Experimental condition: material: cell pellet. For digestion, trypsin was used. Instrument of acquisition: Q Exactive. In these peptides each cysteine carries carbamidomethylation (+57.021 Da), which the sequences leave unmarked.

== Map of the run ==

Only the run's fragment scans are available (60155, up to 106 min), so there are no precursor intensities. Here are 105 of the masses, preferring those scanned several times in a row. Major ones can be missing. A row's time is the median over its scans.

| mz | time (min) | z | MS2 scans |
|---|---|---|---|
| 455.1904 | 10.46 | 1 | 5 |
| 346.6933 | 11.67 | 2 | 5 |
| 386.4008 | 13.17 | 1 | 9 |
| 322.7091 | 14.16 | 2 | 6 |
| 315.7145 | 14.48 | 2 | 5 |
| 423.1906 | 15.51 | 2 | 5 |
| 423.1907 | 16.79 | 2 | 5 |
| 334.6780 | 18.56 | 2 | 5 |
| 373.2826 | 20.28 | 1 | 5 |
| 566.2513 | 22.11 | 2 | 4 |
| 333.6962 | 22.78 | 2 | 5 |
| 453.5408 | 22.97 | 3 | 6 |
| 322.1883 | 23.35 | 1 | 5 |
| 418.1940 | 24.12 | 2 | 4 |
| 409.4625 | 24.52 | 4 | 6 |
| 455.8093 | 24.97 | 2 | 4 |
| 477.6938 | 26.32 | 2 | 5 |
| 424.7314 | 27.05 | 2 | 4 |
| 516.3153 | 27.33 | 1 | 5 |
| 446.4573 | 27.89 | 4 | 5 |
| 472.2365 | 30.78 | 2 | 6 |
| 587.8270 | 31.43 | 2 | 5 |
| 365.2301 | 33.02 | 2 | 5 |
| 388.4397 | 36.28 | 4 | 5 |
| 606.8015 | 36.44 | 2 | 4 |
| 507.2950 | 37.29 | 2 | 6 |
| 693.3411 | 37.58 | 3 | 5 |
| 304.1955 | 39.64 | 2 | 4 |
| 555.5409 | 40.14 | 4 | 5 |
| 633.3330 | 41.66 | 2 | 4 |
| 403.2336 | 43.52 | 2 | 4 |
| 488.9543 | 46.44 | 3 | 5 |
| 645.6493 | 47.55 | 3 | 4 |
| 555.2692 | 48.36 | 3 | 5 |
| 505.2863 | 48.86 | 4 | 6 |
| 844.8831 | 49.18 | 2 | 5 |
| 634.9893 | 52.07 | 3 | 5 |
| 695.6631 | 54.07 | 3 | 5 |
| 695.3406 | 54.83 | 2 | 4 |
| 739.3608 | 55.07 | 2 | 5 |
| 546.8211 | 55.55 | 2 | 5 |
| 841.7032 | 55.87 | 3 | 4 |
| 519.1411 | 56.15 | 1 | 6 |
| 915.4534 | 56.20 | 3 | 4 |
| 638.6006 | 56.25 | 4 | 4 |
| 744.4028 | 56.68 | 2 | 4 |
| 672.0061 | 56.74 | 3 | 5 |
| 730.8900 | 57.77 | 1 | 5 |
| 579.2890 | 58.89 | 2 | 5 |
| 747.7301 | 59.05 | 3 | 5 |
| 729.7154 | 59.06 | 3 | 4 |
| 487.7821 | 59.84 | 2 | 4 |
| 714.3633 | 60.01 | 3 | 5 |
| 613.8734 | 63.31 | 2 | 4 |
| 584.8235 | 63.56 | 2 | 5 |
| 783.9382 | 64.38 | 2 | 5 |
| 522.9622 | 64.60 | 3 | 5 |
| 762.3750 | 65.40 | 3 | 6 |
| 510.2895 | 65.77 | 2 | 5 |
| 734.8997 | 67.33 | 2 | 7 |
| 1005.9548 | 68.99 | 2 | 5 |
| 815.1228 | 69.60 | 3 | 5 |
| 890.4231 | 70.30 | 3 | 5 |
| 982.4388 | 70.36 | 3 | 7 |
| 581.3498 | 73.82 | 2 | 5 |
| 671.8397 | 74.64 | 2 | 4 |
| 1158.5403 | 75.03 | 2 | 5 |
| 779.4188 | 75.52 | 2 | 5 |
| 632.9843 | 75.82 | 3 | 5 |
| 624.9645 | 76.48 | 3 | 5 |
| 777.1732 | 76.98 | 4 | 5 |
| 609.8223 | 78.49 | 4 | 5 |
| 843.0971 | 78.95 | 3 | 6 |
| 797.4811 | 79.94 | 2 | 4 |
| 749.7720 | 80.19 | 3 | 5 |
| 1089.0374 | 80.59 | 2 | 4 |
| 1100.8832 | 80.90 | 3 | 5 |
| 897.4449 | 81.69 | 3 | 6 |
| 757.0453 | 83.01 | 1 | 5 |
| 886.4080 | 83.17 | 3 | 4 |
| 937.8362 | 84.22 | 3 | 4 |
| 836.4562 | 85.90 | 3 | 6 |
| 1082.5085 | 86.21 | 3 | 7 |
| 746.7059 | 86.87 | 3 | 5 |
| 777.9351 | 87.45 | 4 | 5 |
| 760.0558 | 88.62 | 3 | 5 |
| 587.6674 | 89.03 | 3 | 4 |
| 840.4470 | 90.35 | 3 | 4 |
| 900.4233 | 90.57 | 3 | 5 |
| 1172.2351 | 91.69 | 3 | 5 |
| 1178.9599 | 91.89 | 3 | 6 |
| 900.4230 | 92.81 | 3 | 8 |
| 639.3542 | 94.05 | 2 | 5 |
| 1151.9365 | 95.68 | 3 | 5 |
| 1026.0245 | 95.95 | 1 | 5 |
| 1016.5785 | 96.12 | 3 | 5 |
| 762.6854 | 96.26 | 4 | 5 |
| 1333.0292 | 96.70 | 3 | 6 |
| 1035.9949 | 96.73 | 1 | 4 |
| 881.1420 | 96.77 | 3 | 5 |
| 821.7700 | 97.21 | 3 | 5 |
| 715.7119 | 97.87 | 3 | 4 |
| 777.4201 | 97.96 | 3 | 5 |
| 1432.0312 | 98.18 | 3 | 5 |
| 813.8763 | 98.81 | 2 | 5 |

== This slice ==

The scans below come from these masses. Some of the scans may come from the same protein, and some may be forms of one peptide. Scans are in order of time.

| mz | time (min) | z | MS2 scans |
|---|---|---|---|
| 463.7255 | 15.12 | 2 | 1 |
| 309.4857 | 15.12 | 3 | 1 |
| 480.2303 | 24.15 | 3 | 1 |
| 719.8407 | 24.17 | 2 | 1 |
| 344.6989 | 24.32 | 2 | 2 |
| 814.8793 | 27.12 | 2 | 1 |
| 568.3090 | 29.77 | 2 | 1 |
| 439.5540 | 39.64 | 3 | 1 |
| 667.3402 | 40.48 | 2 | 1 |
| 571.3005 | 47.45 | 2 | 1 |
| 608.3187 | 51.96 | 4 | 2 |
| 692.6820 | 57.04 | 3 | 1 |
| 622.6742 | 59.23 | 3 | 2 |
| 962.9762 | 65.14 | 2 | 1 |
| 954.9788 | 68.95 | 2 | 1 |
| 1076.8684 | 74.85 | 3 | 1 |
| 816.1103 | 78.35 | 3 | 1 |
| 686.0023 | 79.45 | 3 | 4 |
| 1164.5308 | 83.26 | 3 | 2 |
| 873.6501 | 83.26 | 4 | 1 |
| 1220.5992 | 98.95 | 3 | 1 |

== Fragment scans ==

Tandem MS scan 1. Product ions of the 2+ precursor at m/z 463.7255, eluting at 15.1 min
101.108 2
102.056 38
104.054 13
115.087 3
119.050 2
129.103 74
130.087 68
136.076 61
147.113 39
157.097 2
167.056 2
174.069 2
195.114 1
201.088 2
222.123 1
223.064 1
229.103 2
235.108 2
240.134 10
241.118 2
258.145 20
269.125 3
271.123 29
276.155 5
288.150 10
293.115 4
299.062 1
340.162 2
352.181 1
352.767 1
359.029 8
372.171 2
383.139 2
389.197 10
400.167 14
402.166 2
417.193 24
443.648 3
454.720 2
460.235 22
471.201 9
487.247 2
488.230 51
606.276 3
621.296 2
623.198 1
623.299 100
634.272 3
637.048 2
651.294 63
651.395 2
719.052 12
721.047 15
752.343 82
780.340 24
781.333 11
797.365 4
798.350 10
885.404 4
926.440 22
Best hit: MREAYEK - 99%
From: Gfo/Idh/MocA family oxidoreductase (FUT82_08630, A0A0B7GSE8, Treponema phagedenis)
Peak assignments: {"y1": 147.113, "y2": 276.155, "b2": 288.150, "b3": 417.193, "b4": 488.230, "b5": 651.294, "b6": 780.340, "y1-H2O": 129.103, "y1-NH3": 130.087, "y2-H2O": 258.145, "y5-H2O": 621.296, "b2-NH3": 271.123, "b3-NH3": 400.167, "b4-NH3": 471.201, "b5-NH3": 634.272, "a3": 389.197, "a4": 460.235, "a5": 623.299, "a6": 752.343, "precursor-H2O++": 454.720, "precursor": 926.440, "EA internal": 201.088, "AY internal": 235.108, "YE internal": 293.115, "imm K": 101.108, "imm E": 102.056, "imm M": 104.054, "imm Y": 136.076}

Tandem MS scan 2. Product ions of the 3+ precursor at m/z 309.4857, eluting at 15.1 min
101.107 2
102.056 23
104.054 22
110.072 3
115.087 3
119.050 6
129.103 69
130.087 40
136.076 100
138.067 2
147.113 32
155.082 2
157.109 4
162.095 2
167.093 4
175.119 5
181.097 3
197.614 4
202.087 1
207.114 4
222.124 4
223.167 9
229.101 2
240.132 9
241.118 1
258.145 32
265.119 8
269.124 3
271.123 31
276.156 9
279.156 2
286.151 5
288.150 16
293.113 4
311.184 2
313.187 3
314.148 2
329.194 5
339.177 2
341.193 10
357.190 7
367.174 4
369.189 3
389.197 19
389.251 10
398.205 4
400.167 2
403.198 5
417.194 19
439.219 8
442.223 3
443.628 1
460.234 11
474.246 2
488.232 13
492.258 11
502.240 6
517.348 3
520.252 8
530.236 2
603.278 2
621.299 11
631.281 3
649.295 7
The same neutral mass as scan 1, at another charge and at about the same time. Recurring here: scan 1's b2, b3, b4, y1 and y2.
Best hit: MREAYEK - 99%
From: Gfo/Idh/MocA family oxidoreductase (FUT82_08630, A0A0B7GSE8, Treponema phagedenis)
Peak assignments: {"y1": 147.113, "y2": 276.156, "y3": 439.219, "y6++": 398.205, "b2": 288.150, "b3": 417.194, "b4": 488.232, "y1-H2O": 129.103, "y1-NH3": 130.087, "y2-H2O": 258.145, "b2-NH3": 271.123, "b3-NH3": 400.167, "a3": 389.197, "a4": 460.234, "YE-CO internal": 265.119, "RE internal": 286.151, "YE internal": 293.113, "REA-H2O internal": 339.177, "REA internal": 357.190, "REAY internal": 520.252, "imm K": 101.107, "imm E": 102.056, "imm M": 104.054, "imm Y": 136.076}

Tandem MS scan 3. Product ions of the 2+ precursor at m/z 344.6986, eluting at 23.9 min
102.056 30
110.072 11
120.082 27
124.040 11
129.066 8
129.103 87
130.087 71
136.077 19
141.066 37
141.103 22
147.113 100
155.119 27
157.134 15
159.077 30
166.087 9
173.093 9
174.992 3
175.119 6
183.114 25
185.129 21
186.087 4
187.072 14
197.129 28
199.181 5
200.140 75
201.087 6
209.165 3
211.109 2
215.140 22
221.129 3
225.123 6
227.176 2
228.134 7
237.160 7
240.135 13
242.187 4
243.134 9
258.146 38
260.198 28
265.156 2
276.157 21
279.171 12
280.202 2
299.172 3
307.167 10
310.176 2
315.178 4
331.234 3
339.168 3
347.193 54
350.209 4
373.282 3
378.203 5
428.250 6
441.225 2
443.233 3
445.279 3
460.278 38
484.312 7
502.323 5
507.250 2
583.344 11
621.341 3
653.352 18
Best hit: not identified

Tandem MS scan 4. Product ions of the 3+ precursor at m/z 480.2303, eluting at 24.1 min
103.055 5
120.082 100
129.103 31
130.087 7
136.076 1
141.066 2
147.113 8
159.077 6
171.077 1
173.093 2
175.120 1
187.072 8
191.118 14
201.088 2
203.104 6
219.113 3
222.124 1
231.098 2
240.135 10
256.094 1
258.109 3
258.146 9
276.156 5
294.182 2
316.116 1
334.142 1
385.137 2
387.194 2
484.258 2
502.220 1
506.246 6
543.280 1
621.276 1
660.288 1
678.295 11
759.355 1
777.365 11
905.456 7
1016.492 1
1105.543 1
Best hit: FADAEKVGDTEEK - 99%
From: Gfo/Idh/MocA family oxidoreductase (FUT82_08630, A0A0B7GSE8, Treponema phagedenis)
Peak assignments: {"y1": 147.113, "y2": 276.156, "y3++": 203.104, "y4": 506.246, "y5": 621.276, "y6": 678.295, "y7": 777.365, "y8": 905.456, "y10": 1105.543, "b2": 219.113, "b3": 334.142, "y1-H2O": 129.103, "y1-NH3": 130.087, "y2-H2O": 258.146, "y3-H2O": 387.194, "y6-H2O": 660.288, "y7-H2O": 759.355, "y9-H2O": 1016.492, "a2": 191.118, "AD-CO internal": 159.077, "AE-CO internal": 173.093, "AD internal": 187.072, "AE internal": 201.088, "TE internal": 231.098, "ADA internal": 258.109, "DAE internal": 316.116, "imm F": 120.082}

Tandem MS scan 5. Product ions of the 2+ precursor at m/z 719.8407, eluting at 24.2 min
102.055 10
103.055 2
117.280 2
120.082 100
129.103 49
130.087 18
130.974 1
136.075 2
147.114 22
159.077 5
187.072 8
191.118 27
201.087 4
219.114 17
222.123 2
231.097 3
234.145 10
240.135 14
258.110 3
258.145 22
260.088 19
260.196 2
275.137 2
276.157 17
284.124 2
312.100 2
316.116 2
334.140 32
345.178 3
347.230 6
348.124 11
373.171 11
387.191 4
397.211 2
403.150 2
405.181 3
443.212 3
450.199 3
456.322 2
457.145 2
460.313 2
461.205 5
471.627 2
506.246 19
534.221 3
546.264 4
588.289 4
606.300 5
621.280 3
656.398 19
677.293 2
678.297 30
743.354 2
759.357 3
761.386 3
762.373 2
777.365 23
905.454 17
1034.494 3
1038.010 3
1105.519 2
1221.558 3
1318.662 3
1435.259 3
Same neutral mass as scan 4, in a different charge state and at about the same time. The peaks in common include that scan's b3, y1, y2, y4, y5, y6, y7 and y8.
Best hit: FADAEKVGDTEEK - 99%
From: Gfo/Idh/MocA family oxidoreductase (FUT82_08630, A0A0B7GSE8, Treponema phagedenis)
Peak assignments: {"y1": 147.114, "y2": 276.157, "y4": 506.246, "y5": 621.280, "y6": 678.297, "y7": 777.365, "y8": 905.454, "b2": 219.114, "b3": 334.140, "b4": 405.181, "b5": 534.221, "b7": 761.386, "y1-H2O": 129.103, "y1-NH3": 130.087, "y2-H2O": 258.145, "y3-H2O": 387.191, "y7-H2O": 759.357, "a2": 191.118, "AD-CO internal": 159.077, "AD internal": 187.072, "AE internal": 201.087, "TE internal": 231.097, "ADA internal": 258.110, "DAE internal": 316.116, "VGDT internal": 373.171, "GDTE internal": 403.150, "imm E": 102.055, "imm F": 120.082}

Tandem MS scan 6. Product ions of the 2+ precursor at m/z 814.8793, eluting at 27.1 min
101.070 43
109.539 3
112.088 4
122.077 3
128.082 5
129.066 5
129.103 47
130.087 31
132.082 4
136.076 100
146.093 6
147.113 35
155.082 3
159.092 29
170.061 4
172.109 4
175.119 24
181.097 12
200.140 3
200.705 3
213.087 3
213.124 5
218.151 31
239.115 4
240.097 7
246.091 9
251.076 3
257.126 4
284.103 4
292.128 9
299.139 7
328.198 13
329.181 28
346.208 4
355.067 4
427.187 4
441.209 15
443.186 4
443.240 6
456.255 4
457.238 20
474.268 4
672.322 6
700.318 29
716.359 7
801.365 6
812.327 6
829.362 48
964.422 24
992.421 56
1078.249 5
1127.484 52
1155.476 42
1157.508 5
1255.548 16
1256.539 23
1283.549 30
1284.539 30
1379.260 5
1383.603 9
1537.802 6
Best hit: WNRNEEYYQQAK - 99%
From: Gfo/Idh/MocA family oxidoreductase (FUT82_08630, A0A0B7GSE8, Treponema phagedenis)
Peak assignments: {"y1": 147.113, "y2": 218.151, "y3": 346.208, "y4": 474.268, "b5": 700.318, "b6": 829.362, "b7": 992.421, "b9": 1283.549, "y1-H2O": 129.103, "y1-NH3": 130.087, "y2-H2O": 200.140, "y3-H2O": 328.198, "y3-NH3": 329.181, "y4-H2O": 456.255, "b2-NH3": 284.103, "a5": 672.322, "a6": 801.365, "a9": 1255.548, "QQ internal": 257.126, "YQ internal": 292.128, "imm Q": 101.070, "imm R-NH3": 112.088, "imm Y": 136.076, "imm W": 159.092}

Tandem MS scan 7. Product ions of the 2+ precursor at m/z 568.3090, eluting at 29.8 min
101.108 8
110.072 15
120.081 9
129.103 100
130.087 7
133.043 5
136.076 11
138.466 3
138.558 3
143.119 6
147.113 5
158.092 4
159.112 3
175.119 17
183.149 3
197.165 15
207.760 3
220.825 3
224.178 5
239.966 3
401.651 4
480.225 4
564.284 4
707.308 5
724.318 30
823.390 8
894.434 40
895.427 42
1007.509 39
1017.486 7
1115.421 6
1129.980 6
Best hit: KLAVCFQNR - 99%
From: Gfo/Idh/MocA family oxidoreductase (FUT82_08630, A0A0B7GSE8, Treponema phagedenis)
Peak assignments: {"y1": 175.119, "y4": 564.284, "y5": 724.318, "y6": 823.390, "y7": 894.434, "y8": 1007.509, "y1-NH3": 158.092, "b2-H2O": 224.178, "a1": 101.108, "imm F": 120.081, "imm C(cam)": 133.043}

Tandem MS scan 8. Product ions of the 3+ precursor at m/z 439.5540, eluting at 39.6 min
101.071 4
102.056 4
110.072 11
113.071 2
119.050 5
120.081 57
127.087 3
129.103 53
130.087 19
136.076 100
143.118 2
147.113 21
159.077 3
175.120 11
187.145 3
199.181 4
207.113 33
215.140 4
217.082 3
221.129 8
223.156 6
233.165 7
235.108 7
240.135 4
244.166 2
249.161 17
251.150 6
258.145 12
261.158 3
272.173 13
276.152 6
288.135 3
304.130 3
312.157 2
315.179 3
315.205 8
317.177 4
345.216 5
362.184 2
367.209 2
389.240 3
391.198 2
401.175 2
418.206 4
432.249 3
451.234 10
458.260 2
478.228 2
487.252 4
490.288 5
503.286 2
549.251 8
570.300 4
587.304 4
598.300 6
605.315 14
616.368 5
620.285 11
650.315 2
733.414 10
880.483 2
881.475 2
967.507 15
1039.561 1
Best hit: HIEAFVAMQDR - 99%
From: Gfo/Idh/MocA family oxidoreductase (FUT82_08630, A0A0B7GSE8, Treponema phagedenis)
Peak assignments: {"y1": 175.120, "y3": 418.206, "y4": 549.251, "y5": 620.285, "b2": 251.150, "b4": 451.234, "b5": 598.300, "y3-NH3": 401.175, "b3-H2O": 362.184, "a2": 223.156, "imm Q": 101.071, "imm E": 102.056, "imm H": 110.072, "imm F": 120.081}
Further peaks fit a co-eluting peptide: LYASFKDTLEK, charge 3, m/z 438.90; its peaks: y1 147.113, y3 389.240, y4 490.288, y5 605.315, y6 733.414, y7 880.483, y8 967.507

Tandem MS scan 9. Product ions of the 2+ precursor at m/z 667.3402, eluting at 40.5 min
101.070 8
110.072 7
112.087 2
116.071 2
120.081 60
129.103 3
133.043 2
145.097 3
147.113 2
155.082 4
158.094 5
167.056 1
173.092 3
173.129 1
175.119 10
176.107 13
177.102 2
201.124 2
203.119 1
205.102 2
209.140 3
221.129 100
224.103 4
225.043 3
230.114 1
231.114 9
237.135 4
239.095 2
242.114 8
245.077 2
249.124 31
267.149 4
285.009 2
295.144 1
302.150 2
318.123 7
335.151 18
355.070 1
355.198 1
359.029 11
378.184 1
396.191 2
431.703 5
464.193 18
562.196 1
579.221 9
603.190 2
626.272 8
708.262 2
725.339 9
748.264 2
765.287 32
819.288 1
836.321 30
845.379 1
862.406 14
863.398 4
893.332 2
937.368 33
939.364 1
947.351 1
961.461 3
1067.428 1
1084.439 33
Best hit: ATSLVHVFSCGR - 99%
From: Polymer-forming cytoskeletal protein (FUT82_00295, A0A0B7GV06, Treponema phagedenis)
Peak assignments: {"y1": 175.119, "y5": 626.272, "y6": 725.339, "y7": 862.406, "y7++": 431.703, "y8": 961.461, "b2": 173.092, "y1-NH3": 158.094, "y7-NH3": 845.379, "b2-H2O": 155.082, "b3-H2O": 242.114, "b4-H2O": 355.198, "a2": 145.097, "imm H": 110.072, "imm R-NH3": 112.087, "imm F": 120.081, "imm C(cam)": 133.043}
Further peaks fit a co-eluting peptide: TFFTAGEDECR, charge 2, m/z 666.78; its peaks: b2 249.124, y2 335.151, b3 396.191, y3 464.193, y4 579.221, y5 708.262, y6 765.287, y7 836.321, y8 937.368, y9 1084.439

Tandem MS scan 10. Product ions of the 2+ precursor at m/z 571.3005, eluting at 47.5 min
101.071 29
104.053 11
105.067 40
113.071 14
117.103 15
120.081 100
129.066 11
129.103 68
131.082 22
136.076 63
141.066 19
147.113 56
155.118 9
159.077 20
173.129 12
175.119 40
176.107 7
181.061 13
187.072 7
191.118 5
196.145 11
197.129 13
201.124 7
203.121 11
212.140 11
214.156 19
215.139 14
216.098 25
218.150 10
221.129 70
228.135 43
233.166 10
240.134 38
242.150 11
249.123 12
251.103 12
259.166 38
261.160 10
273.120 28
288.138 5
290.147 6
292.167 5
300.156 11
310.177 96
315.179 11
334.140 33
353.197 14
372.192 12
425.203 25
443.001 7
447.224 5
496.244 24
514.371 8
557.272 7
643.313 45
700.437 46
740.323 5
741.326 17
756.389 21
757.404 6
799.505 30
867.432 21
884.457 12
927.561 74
Best hit: GTVQIFADYK - 99%
From: Gfo/Idh/MocA family oxidoreductase (FUT82_08630, A0A0B7GSE8, Treponema phagedenis)
Peak assignments: {"y1": 147.113, "y2": 310.177, "y3": 425.203, "y4": 496.244, "y5": 643.313, "y6": 756.389, "y7": 884.457, "b2": 159.077, "y1-H2O": 129.103, "y2-H2O": 292.167, "y7-NH3": 867.432, "b2-H2O": 141.066, "b3-H2O": 240.134, "a2": 131.082, "FAD internal": 334.140, "IFAD internal": 447.224, "imm Q": 101.071, "imm F": 120.081, "imm Y": 136.076}
Further peaks fit a co-eluting peptide: SQGAVGELILR, charge 2, m/z 571.83; its peaks: y1 175.119, b2 216.098, b3 273.120, y4 514.371, y6 700.437, y7 799.505, y9 927.561

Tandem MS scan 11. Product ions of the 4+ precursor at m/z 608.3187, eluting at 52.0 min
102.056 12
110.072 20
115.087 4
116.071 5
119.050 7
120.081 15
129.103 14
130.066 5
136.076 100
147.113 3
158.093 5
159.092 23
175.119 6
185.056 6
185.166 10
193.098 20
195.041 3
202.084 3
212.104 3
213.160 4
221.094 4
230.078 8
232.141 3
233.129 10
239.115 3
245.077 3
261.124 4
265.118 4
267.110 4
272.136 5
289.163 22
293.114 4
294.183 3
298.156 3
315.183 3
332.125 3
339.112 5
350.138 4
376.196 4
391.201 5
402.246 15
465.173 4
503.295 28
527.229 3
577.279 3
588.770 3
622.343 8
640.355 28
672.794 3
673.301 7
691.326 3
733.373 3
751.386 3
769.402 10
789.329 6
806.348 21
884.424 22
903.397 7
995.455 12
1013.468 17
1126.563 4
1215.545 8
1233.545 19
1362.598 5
Best hit: VLNPNEKDPPTVYGFGHSALFK - 60%; alternatively other - 40%
From: Gfo/Idh/MocA family oxidoreductase (FUT82_08630, A0A0B7GSE8, Treponema phagedenis), if the peptide is right
Peak assignments: {"y1": 147.113, "y2": 294.183, "y10": 1126.563, "y10+++": 376.196, "b2": 213.160, "y1-H2O": 129.103, "a2": 185.166, "imm E": 102.056, "imm H": 110.072, "imm F": 120.081, "imm Y": 136.076}
Further peaks fit a co-eluting peptide: DNWKFDPYEGYEDEHTIGGR, charge 4, m/z 607.77; its peaks: y1 175.119, b2 230.078, y2 232.141, y3 289.163, y4 402.246, y5 503.295, y6 640.355, b5 691.326, y7 769.402, b6 806.348, y8 884.424, b7 903.397, y9 1013.468, y11 1233.545, y12 1362.598

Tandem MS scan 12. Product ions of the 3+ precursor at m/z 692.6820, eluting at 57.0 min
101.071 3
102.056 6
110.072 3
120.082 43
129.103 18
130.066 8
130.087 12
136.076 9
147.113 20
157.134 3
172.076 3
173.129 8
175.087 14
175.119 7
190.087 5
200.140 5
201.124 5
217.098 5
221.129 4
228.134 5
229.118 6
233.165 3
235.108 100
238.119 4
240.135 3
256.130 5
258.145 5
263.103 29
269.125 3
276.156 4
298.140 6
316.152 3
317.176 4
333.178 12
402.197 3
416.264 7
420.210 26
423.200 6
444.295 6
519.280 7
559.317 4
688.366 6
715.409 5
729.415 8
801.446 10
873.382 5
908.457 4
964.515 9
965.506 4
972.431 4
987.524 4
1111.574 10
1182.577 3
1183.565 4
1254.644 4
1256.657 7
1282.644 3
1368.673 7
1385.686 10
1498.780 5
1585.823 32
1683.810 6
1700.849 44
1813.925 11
Best hit: DFIDSIEQNREPLVSGEK - 99%
From: Gfo/Idh/MocA family oxidoreductase (FUT82_08630, A0A0B7GSE8, Treponema phagedenis)
Peak assignments: {"y1": 147.113, "y2": 276.156, "y3": 333.178, "y4": 420.210, "y5": 519.280, "y7": 729.415, "y11": 1256.657, "y13": 1498.780, "y14": 1585.823, "y15": 1700.849, "y16": 1813.925, "b2": 263.103, "y1-H2O": 129.103, "y1-NH3": 130.087, "y2-H2O": 258.145, "y3-NH3": 316.152, "y4-H2O": 402.197, "y10-NH3": 1111.574, "y12-NH3": 1368.673, "y15-NH3": 1683.810, "a2": 235.108, "SI-CO internal": 173.129, "SI internal": 201.124, "ID internal": 229.118, "imm Q": 101.071, "imm E": 102.056, "imm F": 120.082}

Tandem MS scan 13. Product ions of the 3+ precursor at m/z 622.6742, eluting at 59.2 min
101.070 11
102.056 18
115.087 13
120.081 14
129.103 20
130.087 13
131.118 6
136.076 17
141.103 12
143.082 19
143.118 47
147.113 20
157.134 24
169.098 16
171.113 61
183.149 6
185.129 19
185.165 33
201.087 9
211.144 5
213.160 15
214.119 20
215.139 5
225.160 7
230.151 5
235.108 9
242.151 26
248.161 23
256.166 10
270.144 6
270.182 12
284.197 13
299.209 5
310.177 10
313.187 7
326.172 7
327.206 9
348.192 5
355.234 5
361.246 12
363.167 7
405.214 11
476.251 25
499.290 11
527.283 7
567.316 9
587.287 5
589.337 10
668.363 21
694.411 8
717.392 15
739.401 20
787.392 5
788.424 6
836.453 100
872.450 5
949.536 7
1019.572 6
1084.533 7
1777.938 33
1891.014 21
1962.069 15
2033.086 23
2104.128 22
Best hit: IQYAIQAELPATSGLYK - 99%
From: Lipoprotein (FUT82_03590, A0A0B7GY65, Treponema phagedenis)
Peak assignments: {"y1": 147.113, "y2": 310.177, "y5": 567.316, "y6": 668.363, "y7": 739.401, "y8": 836.453, "y9": 949.536, "b2": 242.151, "b3": 405.214, "b4": 476.251, "b5": 589.337, "b6": 717.392, "y1-H2O": 129.103, "y1-NH3": 130.087, "y6-NH3++": 326.172, "PAT internal": 270.144, "AIQ internal": 313.187, "YAI internal": 348.192, "QYA internal": 363.167, "PATSGL internal": 527.283, "imm Q": 101.070, "imm E": 102.056, "imm Y": 136.076}
Further peaks fit a co-eluting peptide: VAVIAAAISEERKEPLDSFVITK, charge 4, m/z 622.35; its peaks: b2 171.113, y2 248.161, b3 270.182, y3 361.246, y6 694.411, y15 1777.938, y16 1891.014, y17 1962.069, y18 2033.086, y19 2104.128

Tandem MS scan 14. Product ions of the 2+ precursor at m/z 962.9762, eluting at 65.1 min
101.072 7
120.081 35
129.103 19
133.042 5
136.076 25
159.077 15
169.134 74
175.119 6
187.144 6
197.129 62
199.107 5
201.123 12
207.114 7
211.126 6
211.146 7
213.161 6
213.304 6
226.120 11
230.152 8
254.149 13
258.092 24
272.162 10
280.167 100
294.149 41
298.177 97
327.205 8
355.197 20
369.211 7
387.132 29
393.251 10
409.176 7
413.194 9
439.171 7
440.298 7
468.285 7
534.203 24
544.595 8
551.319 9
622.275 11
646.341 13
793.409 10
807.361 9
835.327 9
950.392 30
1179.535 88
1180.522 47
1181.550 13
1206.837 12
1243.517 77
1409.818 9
Best hit: TGLPVTLPCEFSTLDM[Oxidation]K - 85%; alternatively other - 15%
From: Gfo/Idh/MocA family oxidoreductase (FUT82_08630, A0A0B7GSE8, Treponema phagedenis)
Peak assignments: {"y2": 294.149, "y3": 409.176, "y10": 1243.517, "y10++": 622.275, "b2": 159.077, "b3": 272.162, "b4": 369.211, "b5": 468.285, "y1-H2O": 129.103, "y2-CH4SO": 230.152, "y6-CH4SO": 646.341, "y7-CH4SO": 793.409, "y10-CH4SO": 1179.535, "b3-H2O": 254.149, "b6-H2O": 551.319, "PVT-H2O internal": 280.167, "PVT internal": 298.177, "PCE internal": 387.132, "PCEF internal": 534.203, "imm F": 120.081, "imm C(cam)": 133.042}

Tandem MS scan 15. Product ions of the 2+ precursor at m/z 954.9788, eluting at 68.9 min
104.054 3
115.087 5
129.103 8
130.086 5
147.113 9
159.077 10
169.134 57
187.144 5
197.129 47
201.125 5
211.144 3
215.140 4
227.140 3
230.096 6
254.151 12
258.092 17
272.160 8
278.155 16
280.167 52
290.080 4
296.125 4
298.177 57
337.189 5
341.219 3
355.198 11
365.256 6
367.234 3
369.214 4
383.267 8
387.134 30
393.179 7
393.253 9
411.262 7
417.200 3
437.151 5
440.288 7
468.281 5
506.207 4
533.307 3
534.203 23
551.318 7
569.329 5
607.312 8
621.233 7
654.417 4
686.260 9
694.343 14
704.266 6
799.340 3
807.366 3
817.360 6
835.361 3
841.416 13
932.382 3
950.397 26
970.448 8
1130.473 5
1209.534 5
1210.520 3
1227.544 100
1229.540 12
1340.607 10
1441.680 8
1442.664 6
Relative to scan 14, the neutral mass is about 15.99 Da lighter. The peaks in common include scan 14's b2, b3, b4 and b5. Shifted by that mass: scan 14's y2 to 278.155, y3 to 393.179, y10 to 1227.544.
Best hit: TGLPVTLPCEFSTLDMK - 99%
From: Gfo/Idh/MocA family oxidoreductase (FUT82_08630, A0A0B7GSE8, Treponema phagedenis)
Peak assignments: {"y1": 147.113, "y2": 278.155, "y3": 393.179, "y5": 607.312, "y6": 694.343, "y7": 841.416, "y8": 970.448, "y9": 1130.473, "y10": 1227.544, "y11": 1340.607, "y12": 1441.680, "b2": 159.077, "b3": 272.160, "b4": 369.214, "b5": 468.281, "b6": 569.329, "y1-H2O": 129.103, "y1-NH3": 130.086, "y10-H2O": 1209.534, "y10-NH3": 1210.520, "b3-H2O": 254.151, "b6-H2O": 551.318, "a4": 341.219, "a5": 440.288, "PVT-H2O internal": 280.167, "PVT internal": 298.177, "GLPV internal": 367.234, "PCE internal": 387.134, "LPVT internal": 411.262, "STLD internal": 417.200, "CEF internal": 437.151, "PCEF internal": 534.203, "PCEFS internal": 621.233, "imm M": 104.054}

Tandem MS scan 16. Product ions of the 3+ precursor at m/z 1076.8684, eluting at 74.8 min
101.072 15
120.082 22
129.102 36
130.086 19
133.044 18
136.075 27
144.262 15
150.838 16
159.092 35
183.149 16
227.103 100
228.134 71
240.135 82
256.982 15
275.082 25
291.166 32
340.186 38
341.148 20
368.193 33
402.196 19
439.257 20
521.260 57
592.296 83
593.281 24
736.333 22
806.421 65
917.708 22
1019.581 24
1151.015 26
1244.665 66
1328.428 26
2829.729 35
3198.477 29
Best hit: GTVQIFADYKEMLDVCNPEIVTIATESGK - 60%; alternatively other - 40%
From: Gfo/Idh/MocA family oxidoreductase (FUT82_08630, A0A0B7GSE8, Treponema phagedenis), if the peptide is right
Peak assignments: {"y3": 291.166, "y5": 521.260, "y6": 592.296, "y8": 806.421, "y12": 1244.665, "y1-H2O": 129.102, "y1-NH3": 130.086, "y4-H2O": 402.196, "b3-H2O": 240.135, "b4-H2O": 368.193, "PE internal": 227.103, "VQ internal": 228.134, "CN internal": 275.082, "PEI internal": 340.186, "PEIV internal": 439.257, "imm Q": 101.072, "imm F": 120.082, "imm C(cam)": 133.044, "imm Y": 136.075}

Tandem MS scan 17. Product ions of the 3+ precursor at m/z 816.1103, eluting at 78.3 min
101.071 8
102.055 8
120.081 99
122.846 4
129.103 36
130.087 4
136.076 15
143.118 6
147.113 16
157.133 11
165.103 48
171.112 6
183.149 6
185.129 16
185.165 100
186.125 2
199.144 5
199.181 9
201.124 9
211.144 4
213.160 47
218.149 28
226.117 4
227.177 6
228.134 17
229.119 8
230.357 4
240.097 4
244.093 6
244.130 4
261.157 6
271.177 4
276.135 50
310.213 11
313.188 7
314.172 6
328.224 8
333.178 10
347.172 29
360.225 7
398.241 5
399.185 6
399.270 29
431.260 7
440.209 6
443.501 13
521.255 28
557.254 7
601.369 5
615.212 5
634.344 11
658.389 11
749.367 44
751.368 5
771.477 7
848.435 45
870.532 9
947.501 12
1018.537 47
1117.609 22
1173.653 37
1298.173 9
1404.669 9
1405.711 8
Best hit: NLNETISLFGTEGTVVIGGLAVNK - 90%
From: Gfo/Idh/MocA family oxidoreductase (FUT82_08630, A0A0B7GSE8, Treponema phagedenis)
Peak assignments: {"y1": 147.113, "y2": 261.157, "y3": 360.225, "y4": 431.260, "y6": 601.369, "y7": 658.389, "y8": 771.477, "y9": 870.532, "b2": 228.134, "y1-H2O": 129.103, "y1-NH3": 130.087, "y2-NH3": 244.130, "imm E": 102.055, "imm F": 120.081}
Further peaks fit a co-eluting peptide: LVFQALAEQDLLGKDKYDVVAVVDLSTDAK, charge 4, m/z 816.69; its peaks: b2 213.160, y2 218.149, y3 333.178, y5 521.255, y6 634.344, y7 749.367, y8 848.435, y9 947.501, y10 1018.537, y11 1117.609

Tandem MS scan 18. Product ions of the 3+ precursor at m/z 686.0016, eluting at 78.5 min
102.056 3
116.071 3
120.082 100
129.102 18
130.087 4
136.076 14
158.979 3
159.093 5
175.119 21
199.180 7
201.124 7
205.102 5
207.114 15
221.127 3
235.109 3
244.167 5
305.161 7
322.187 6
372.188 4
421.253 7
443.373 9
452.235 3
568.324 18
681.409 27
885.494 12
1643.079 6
Best hit: DKQSFSFTDDGFLFVFR - 90%
From: Lipoprotein (FUT82_03590, A0A0B7GY65, Treponema phagedenis)
Peak assignments: {"y1": 175.119, "y2": 322.187, "y3": 421.253, "y4": 568.324, "y5": 681.409, "y7": 885.494, "b3": 372.188, "y2-NH3": 305.161, "SF-CO internal": 207.114, "SF internal": 235.109, "imm F": 120.082}

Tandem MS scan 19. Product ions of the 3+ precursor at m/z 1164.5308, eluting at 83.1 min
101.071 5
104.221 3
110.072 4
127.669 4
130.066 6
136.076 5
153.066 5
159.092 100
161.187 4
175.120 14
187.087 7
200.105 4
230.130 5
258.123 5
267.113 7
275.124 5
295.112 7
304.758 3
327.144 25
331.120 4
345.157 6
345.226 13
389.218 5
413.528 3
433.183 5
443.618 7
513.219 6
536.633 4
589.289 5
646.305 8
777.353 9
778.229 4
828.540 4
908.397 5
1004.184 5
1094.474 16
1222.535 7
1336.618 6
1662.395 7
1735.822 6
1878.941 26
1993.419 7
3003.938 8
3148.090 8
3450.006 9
Best hit: GTWAQDGGTLMNQCTHGIDLLQWMMGEDAVR - 90%
From: Gfo/Idh/MocA family oxidoreductase (FUT82_08630, A0A0B7GSE8, Treponema phagedenis)
Peak assignments: {"y1": 175.120, "y3": 345.226, "y5": 589.289, "y6": 646.305, "y7": 777.353, "y8": 908.397, "y9": 1094.474, "y10": 1222.535, "b3": 345.157, "b3-H2O": 327.144, "AQ internal": 200.105, "WA-CO internal": 230.130, "WA internal": 258.123, "imm Q": 101.071, "imm H": 110.072, "imm W": 159.092}

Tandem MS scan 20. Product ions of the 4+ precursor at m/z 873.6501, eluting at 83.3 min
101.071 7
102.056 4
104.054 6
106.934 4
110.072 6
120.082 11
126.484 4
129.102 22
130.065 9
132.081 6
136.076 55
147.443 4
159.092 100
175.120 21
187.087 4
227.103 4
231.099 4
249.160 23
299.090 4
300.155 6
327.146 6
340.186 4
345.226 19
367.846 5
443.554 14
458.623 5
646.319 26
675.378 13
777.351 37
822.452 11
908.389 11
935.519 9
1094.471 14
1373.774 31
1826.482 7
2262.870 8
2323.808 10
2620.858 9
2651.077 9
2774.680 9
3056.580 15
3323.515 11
Same neutral mass as scan 19, in a different charge state and at about the same time. Shared peaks include scan 19's y1, y3, y6, y7, y8 and y9.
Best hit: GTWAQDGGTLMNQCTHGIDLLQWMMGEDAVR - 60%; alternatively other - 40%
From: Gfo/Idh/MocA family oxidoreductase (FUT82_08630, A0A0B7GSE8, Treponema phagedenis), if the peptide is right
Peak assignments: {"y1": 175.120, "y3": 345.226, "y6": 646.319, "y7": 777.351, "y8": 908.389, "y9": 1094.471, "b3-H2O": 327.146, "imm Q": 101.071, "imm E": 102.056, "imm M": 104.054, "imm H": 110.072, "imm W": 159.092}

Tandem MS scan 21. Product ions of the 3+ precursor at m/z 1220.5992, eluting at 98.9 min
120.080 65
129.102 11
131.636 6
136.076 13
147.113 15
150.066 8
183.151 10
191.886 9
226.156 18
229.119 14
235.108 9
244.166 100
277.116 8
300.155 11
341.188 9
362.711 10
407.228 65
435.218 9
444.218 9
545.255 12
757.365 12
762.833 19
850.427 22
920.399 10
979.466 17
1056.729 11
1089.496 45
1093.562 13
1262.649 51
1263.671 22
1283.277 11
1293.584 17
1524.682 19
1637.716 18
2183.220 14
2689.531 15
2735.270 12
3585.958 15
Best hit: FMRPIEAEDFGCAIVEFASGAVGIIEGTADVYPK - 90%
From: Gfo/Idh/MocA family oxidoreductase (FUT82_08630, A0A0B7GSE8, Treponema phagedenis)
Peak assignments: {"y1": 147.113, "y2": 244.166, "y3": 407.228, "y8": 850.427, "y9": 979.466, "y12": 1262.649, "b3": 435.218, "b9": 1089.496, "b9++": 545.255, "b11": 1293.584, "b13": 1524.682, "b13++": 762.833, "b14": 1637.716, "y1-H2O": 129.102, "y2-H2O": 226.156, "b6-NH3": 757.365, "VE internal": 229.119, "EF internal": 277.116, "IEG internal": 300.155, "imm F": 120.080, "imm Y": 136.076}

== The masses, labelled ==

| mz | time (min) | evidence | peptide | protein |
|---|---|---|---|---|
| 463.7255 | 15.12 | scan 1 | MREAYEK | Gfo/Idh/MocA family oxidoreductase (A0A0B7GSE8) |
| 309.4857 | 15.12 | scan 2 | MREAYEK | Gfo/Idh/MocA family oxidoreductase (A0A0B7GSE8) |
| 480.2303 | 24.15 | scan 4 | FADAEKVGDTEEK | Gfo/Idh/MocA family oxidoreductase (A0A0B7GSE8) |
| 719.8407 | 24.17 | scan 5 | FADAEKVGDTEEK | Gfo/Idh/MocA family oxidoreductase (A0A0B7GSE8) |
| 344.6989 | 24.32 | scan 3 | no label | - |
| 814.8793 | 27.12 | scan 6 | WNRNEEYYQQAK | Gfo/Idh/MocA family oxidoreductase (A0A0B7GSE8) |
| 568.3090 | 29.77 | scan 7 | KLAVCFQNR | Gfo/Idh/MocA family oxidoreductase (A0A0B7GSE8) |
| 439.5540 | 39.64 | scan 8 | HIEAFVAMQDR | Gfo/Idh/MocA family oxidoreductase (A0A0B7GSE8) |
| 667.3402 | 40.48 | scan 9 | ATSLVHVFSCGR | Polymer-forming cytoskeletal protein (A0A0B7GV06) |
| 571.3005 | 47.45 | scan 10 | GTVQIFADYK | Gfo/Idh/MocA family oxidoreductase (A0A0B7GSE8) |
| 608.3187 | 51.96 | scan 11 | VLNPNEKDPPTVYGFGHSALFK (uncertain) | Gfo/Idh/MocA family oxidoreductase (A0A0B7GSE8), if the peptide is right |
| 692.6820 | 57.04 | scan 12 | DFIDSIEQNREPLVSGEK | Gfo/Idh/MocA family oxidoreductase (A0A0B7GSE8) |
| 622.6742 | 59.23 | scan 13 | IQYAIQAELPATSGLYK | Lipoprotein (A0A0B7GY65) |
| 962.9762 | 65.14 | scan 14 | TGLPVTLPCEFSTLDM[Oxidation]K | Gfo/Idh/MocA family oxidoreductase (A0A0B7GSE8) |
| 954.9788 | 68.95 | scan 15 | TGLPVTLPCEFSTLDMK | Gfo/Idh/MocA family oxidoreductase (A0A0B7GSE8) |
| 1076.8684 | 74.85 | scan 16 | GTVQIFADYKEMLDVCNPEIVTIATESGK (uncertain) | Gfo/Idh/MocA family oxidoreductase (A0A0B7GSE8), if the peptide is right |
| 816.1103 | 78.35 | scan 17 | NLNETISLFGTEGTVVIGGLAVNK | Gfo/Idh/MocA family oxidoreductase (A0A0B7GSE8) |
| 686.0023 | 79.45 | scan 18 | DKQSFSFTDDGFLFVFR | Lipoprotein (A0A0B7GY65) |
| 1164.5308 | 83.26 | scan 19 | GTWAQDGGTLMNQCTHGIDLLQWMMGEDAVR | Gfo/Idh/MocA family oxidoreductase (A0A0B7GSE8) |
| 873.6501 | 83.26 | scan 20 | GTWAQDGGTLMNQCTHGIDLLQWMMGEDAVR (uncertain) | Gfo/Idh/MocA family oxidoreductase (A0A0B7GSE8), if the peptide is right |
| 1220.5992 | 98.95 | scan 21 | FMRPIEAEDFGCAIVEFASGAVGIIEGTADVYPK | Gfo/Idh/MocA family oxidoreductase (A0A0B7GSE8) |

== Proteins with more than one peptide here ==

- Scans 1, 2, 4, 5, 6, 7, 8, 10, 12, 14, 15, 17, 19 and 21: 11 peptides of Gfo/Idh/MocA family oxidoreductase (FUT82_08630, A0A0B7GSE8, Treponema phagedenis). These scans cover residues 17-27, 54-63, 123-131, 139-145, 160-171, 174-204, 212-269, 275-287, 310-327 and 344-360 of its 363 residues. Scans 11, 16 and 20 may belong here too.
- Scans 13 and 18: 2 peptides of Lipoprotein (FUT82_03590, A0A0B7GY65, Treponema phagedenis). These scans cover residues 94-110 and 132-148 of its 151 residues.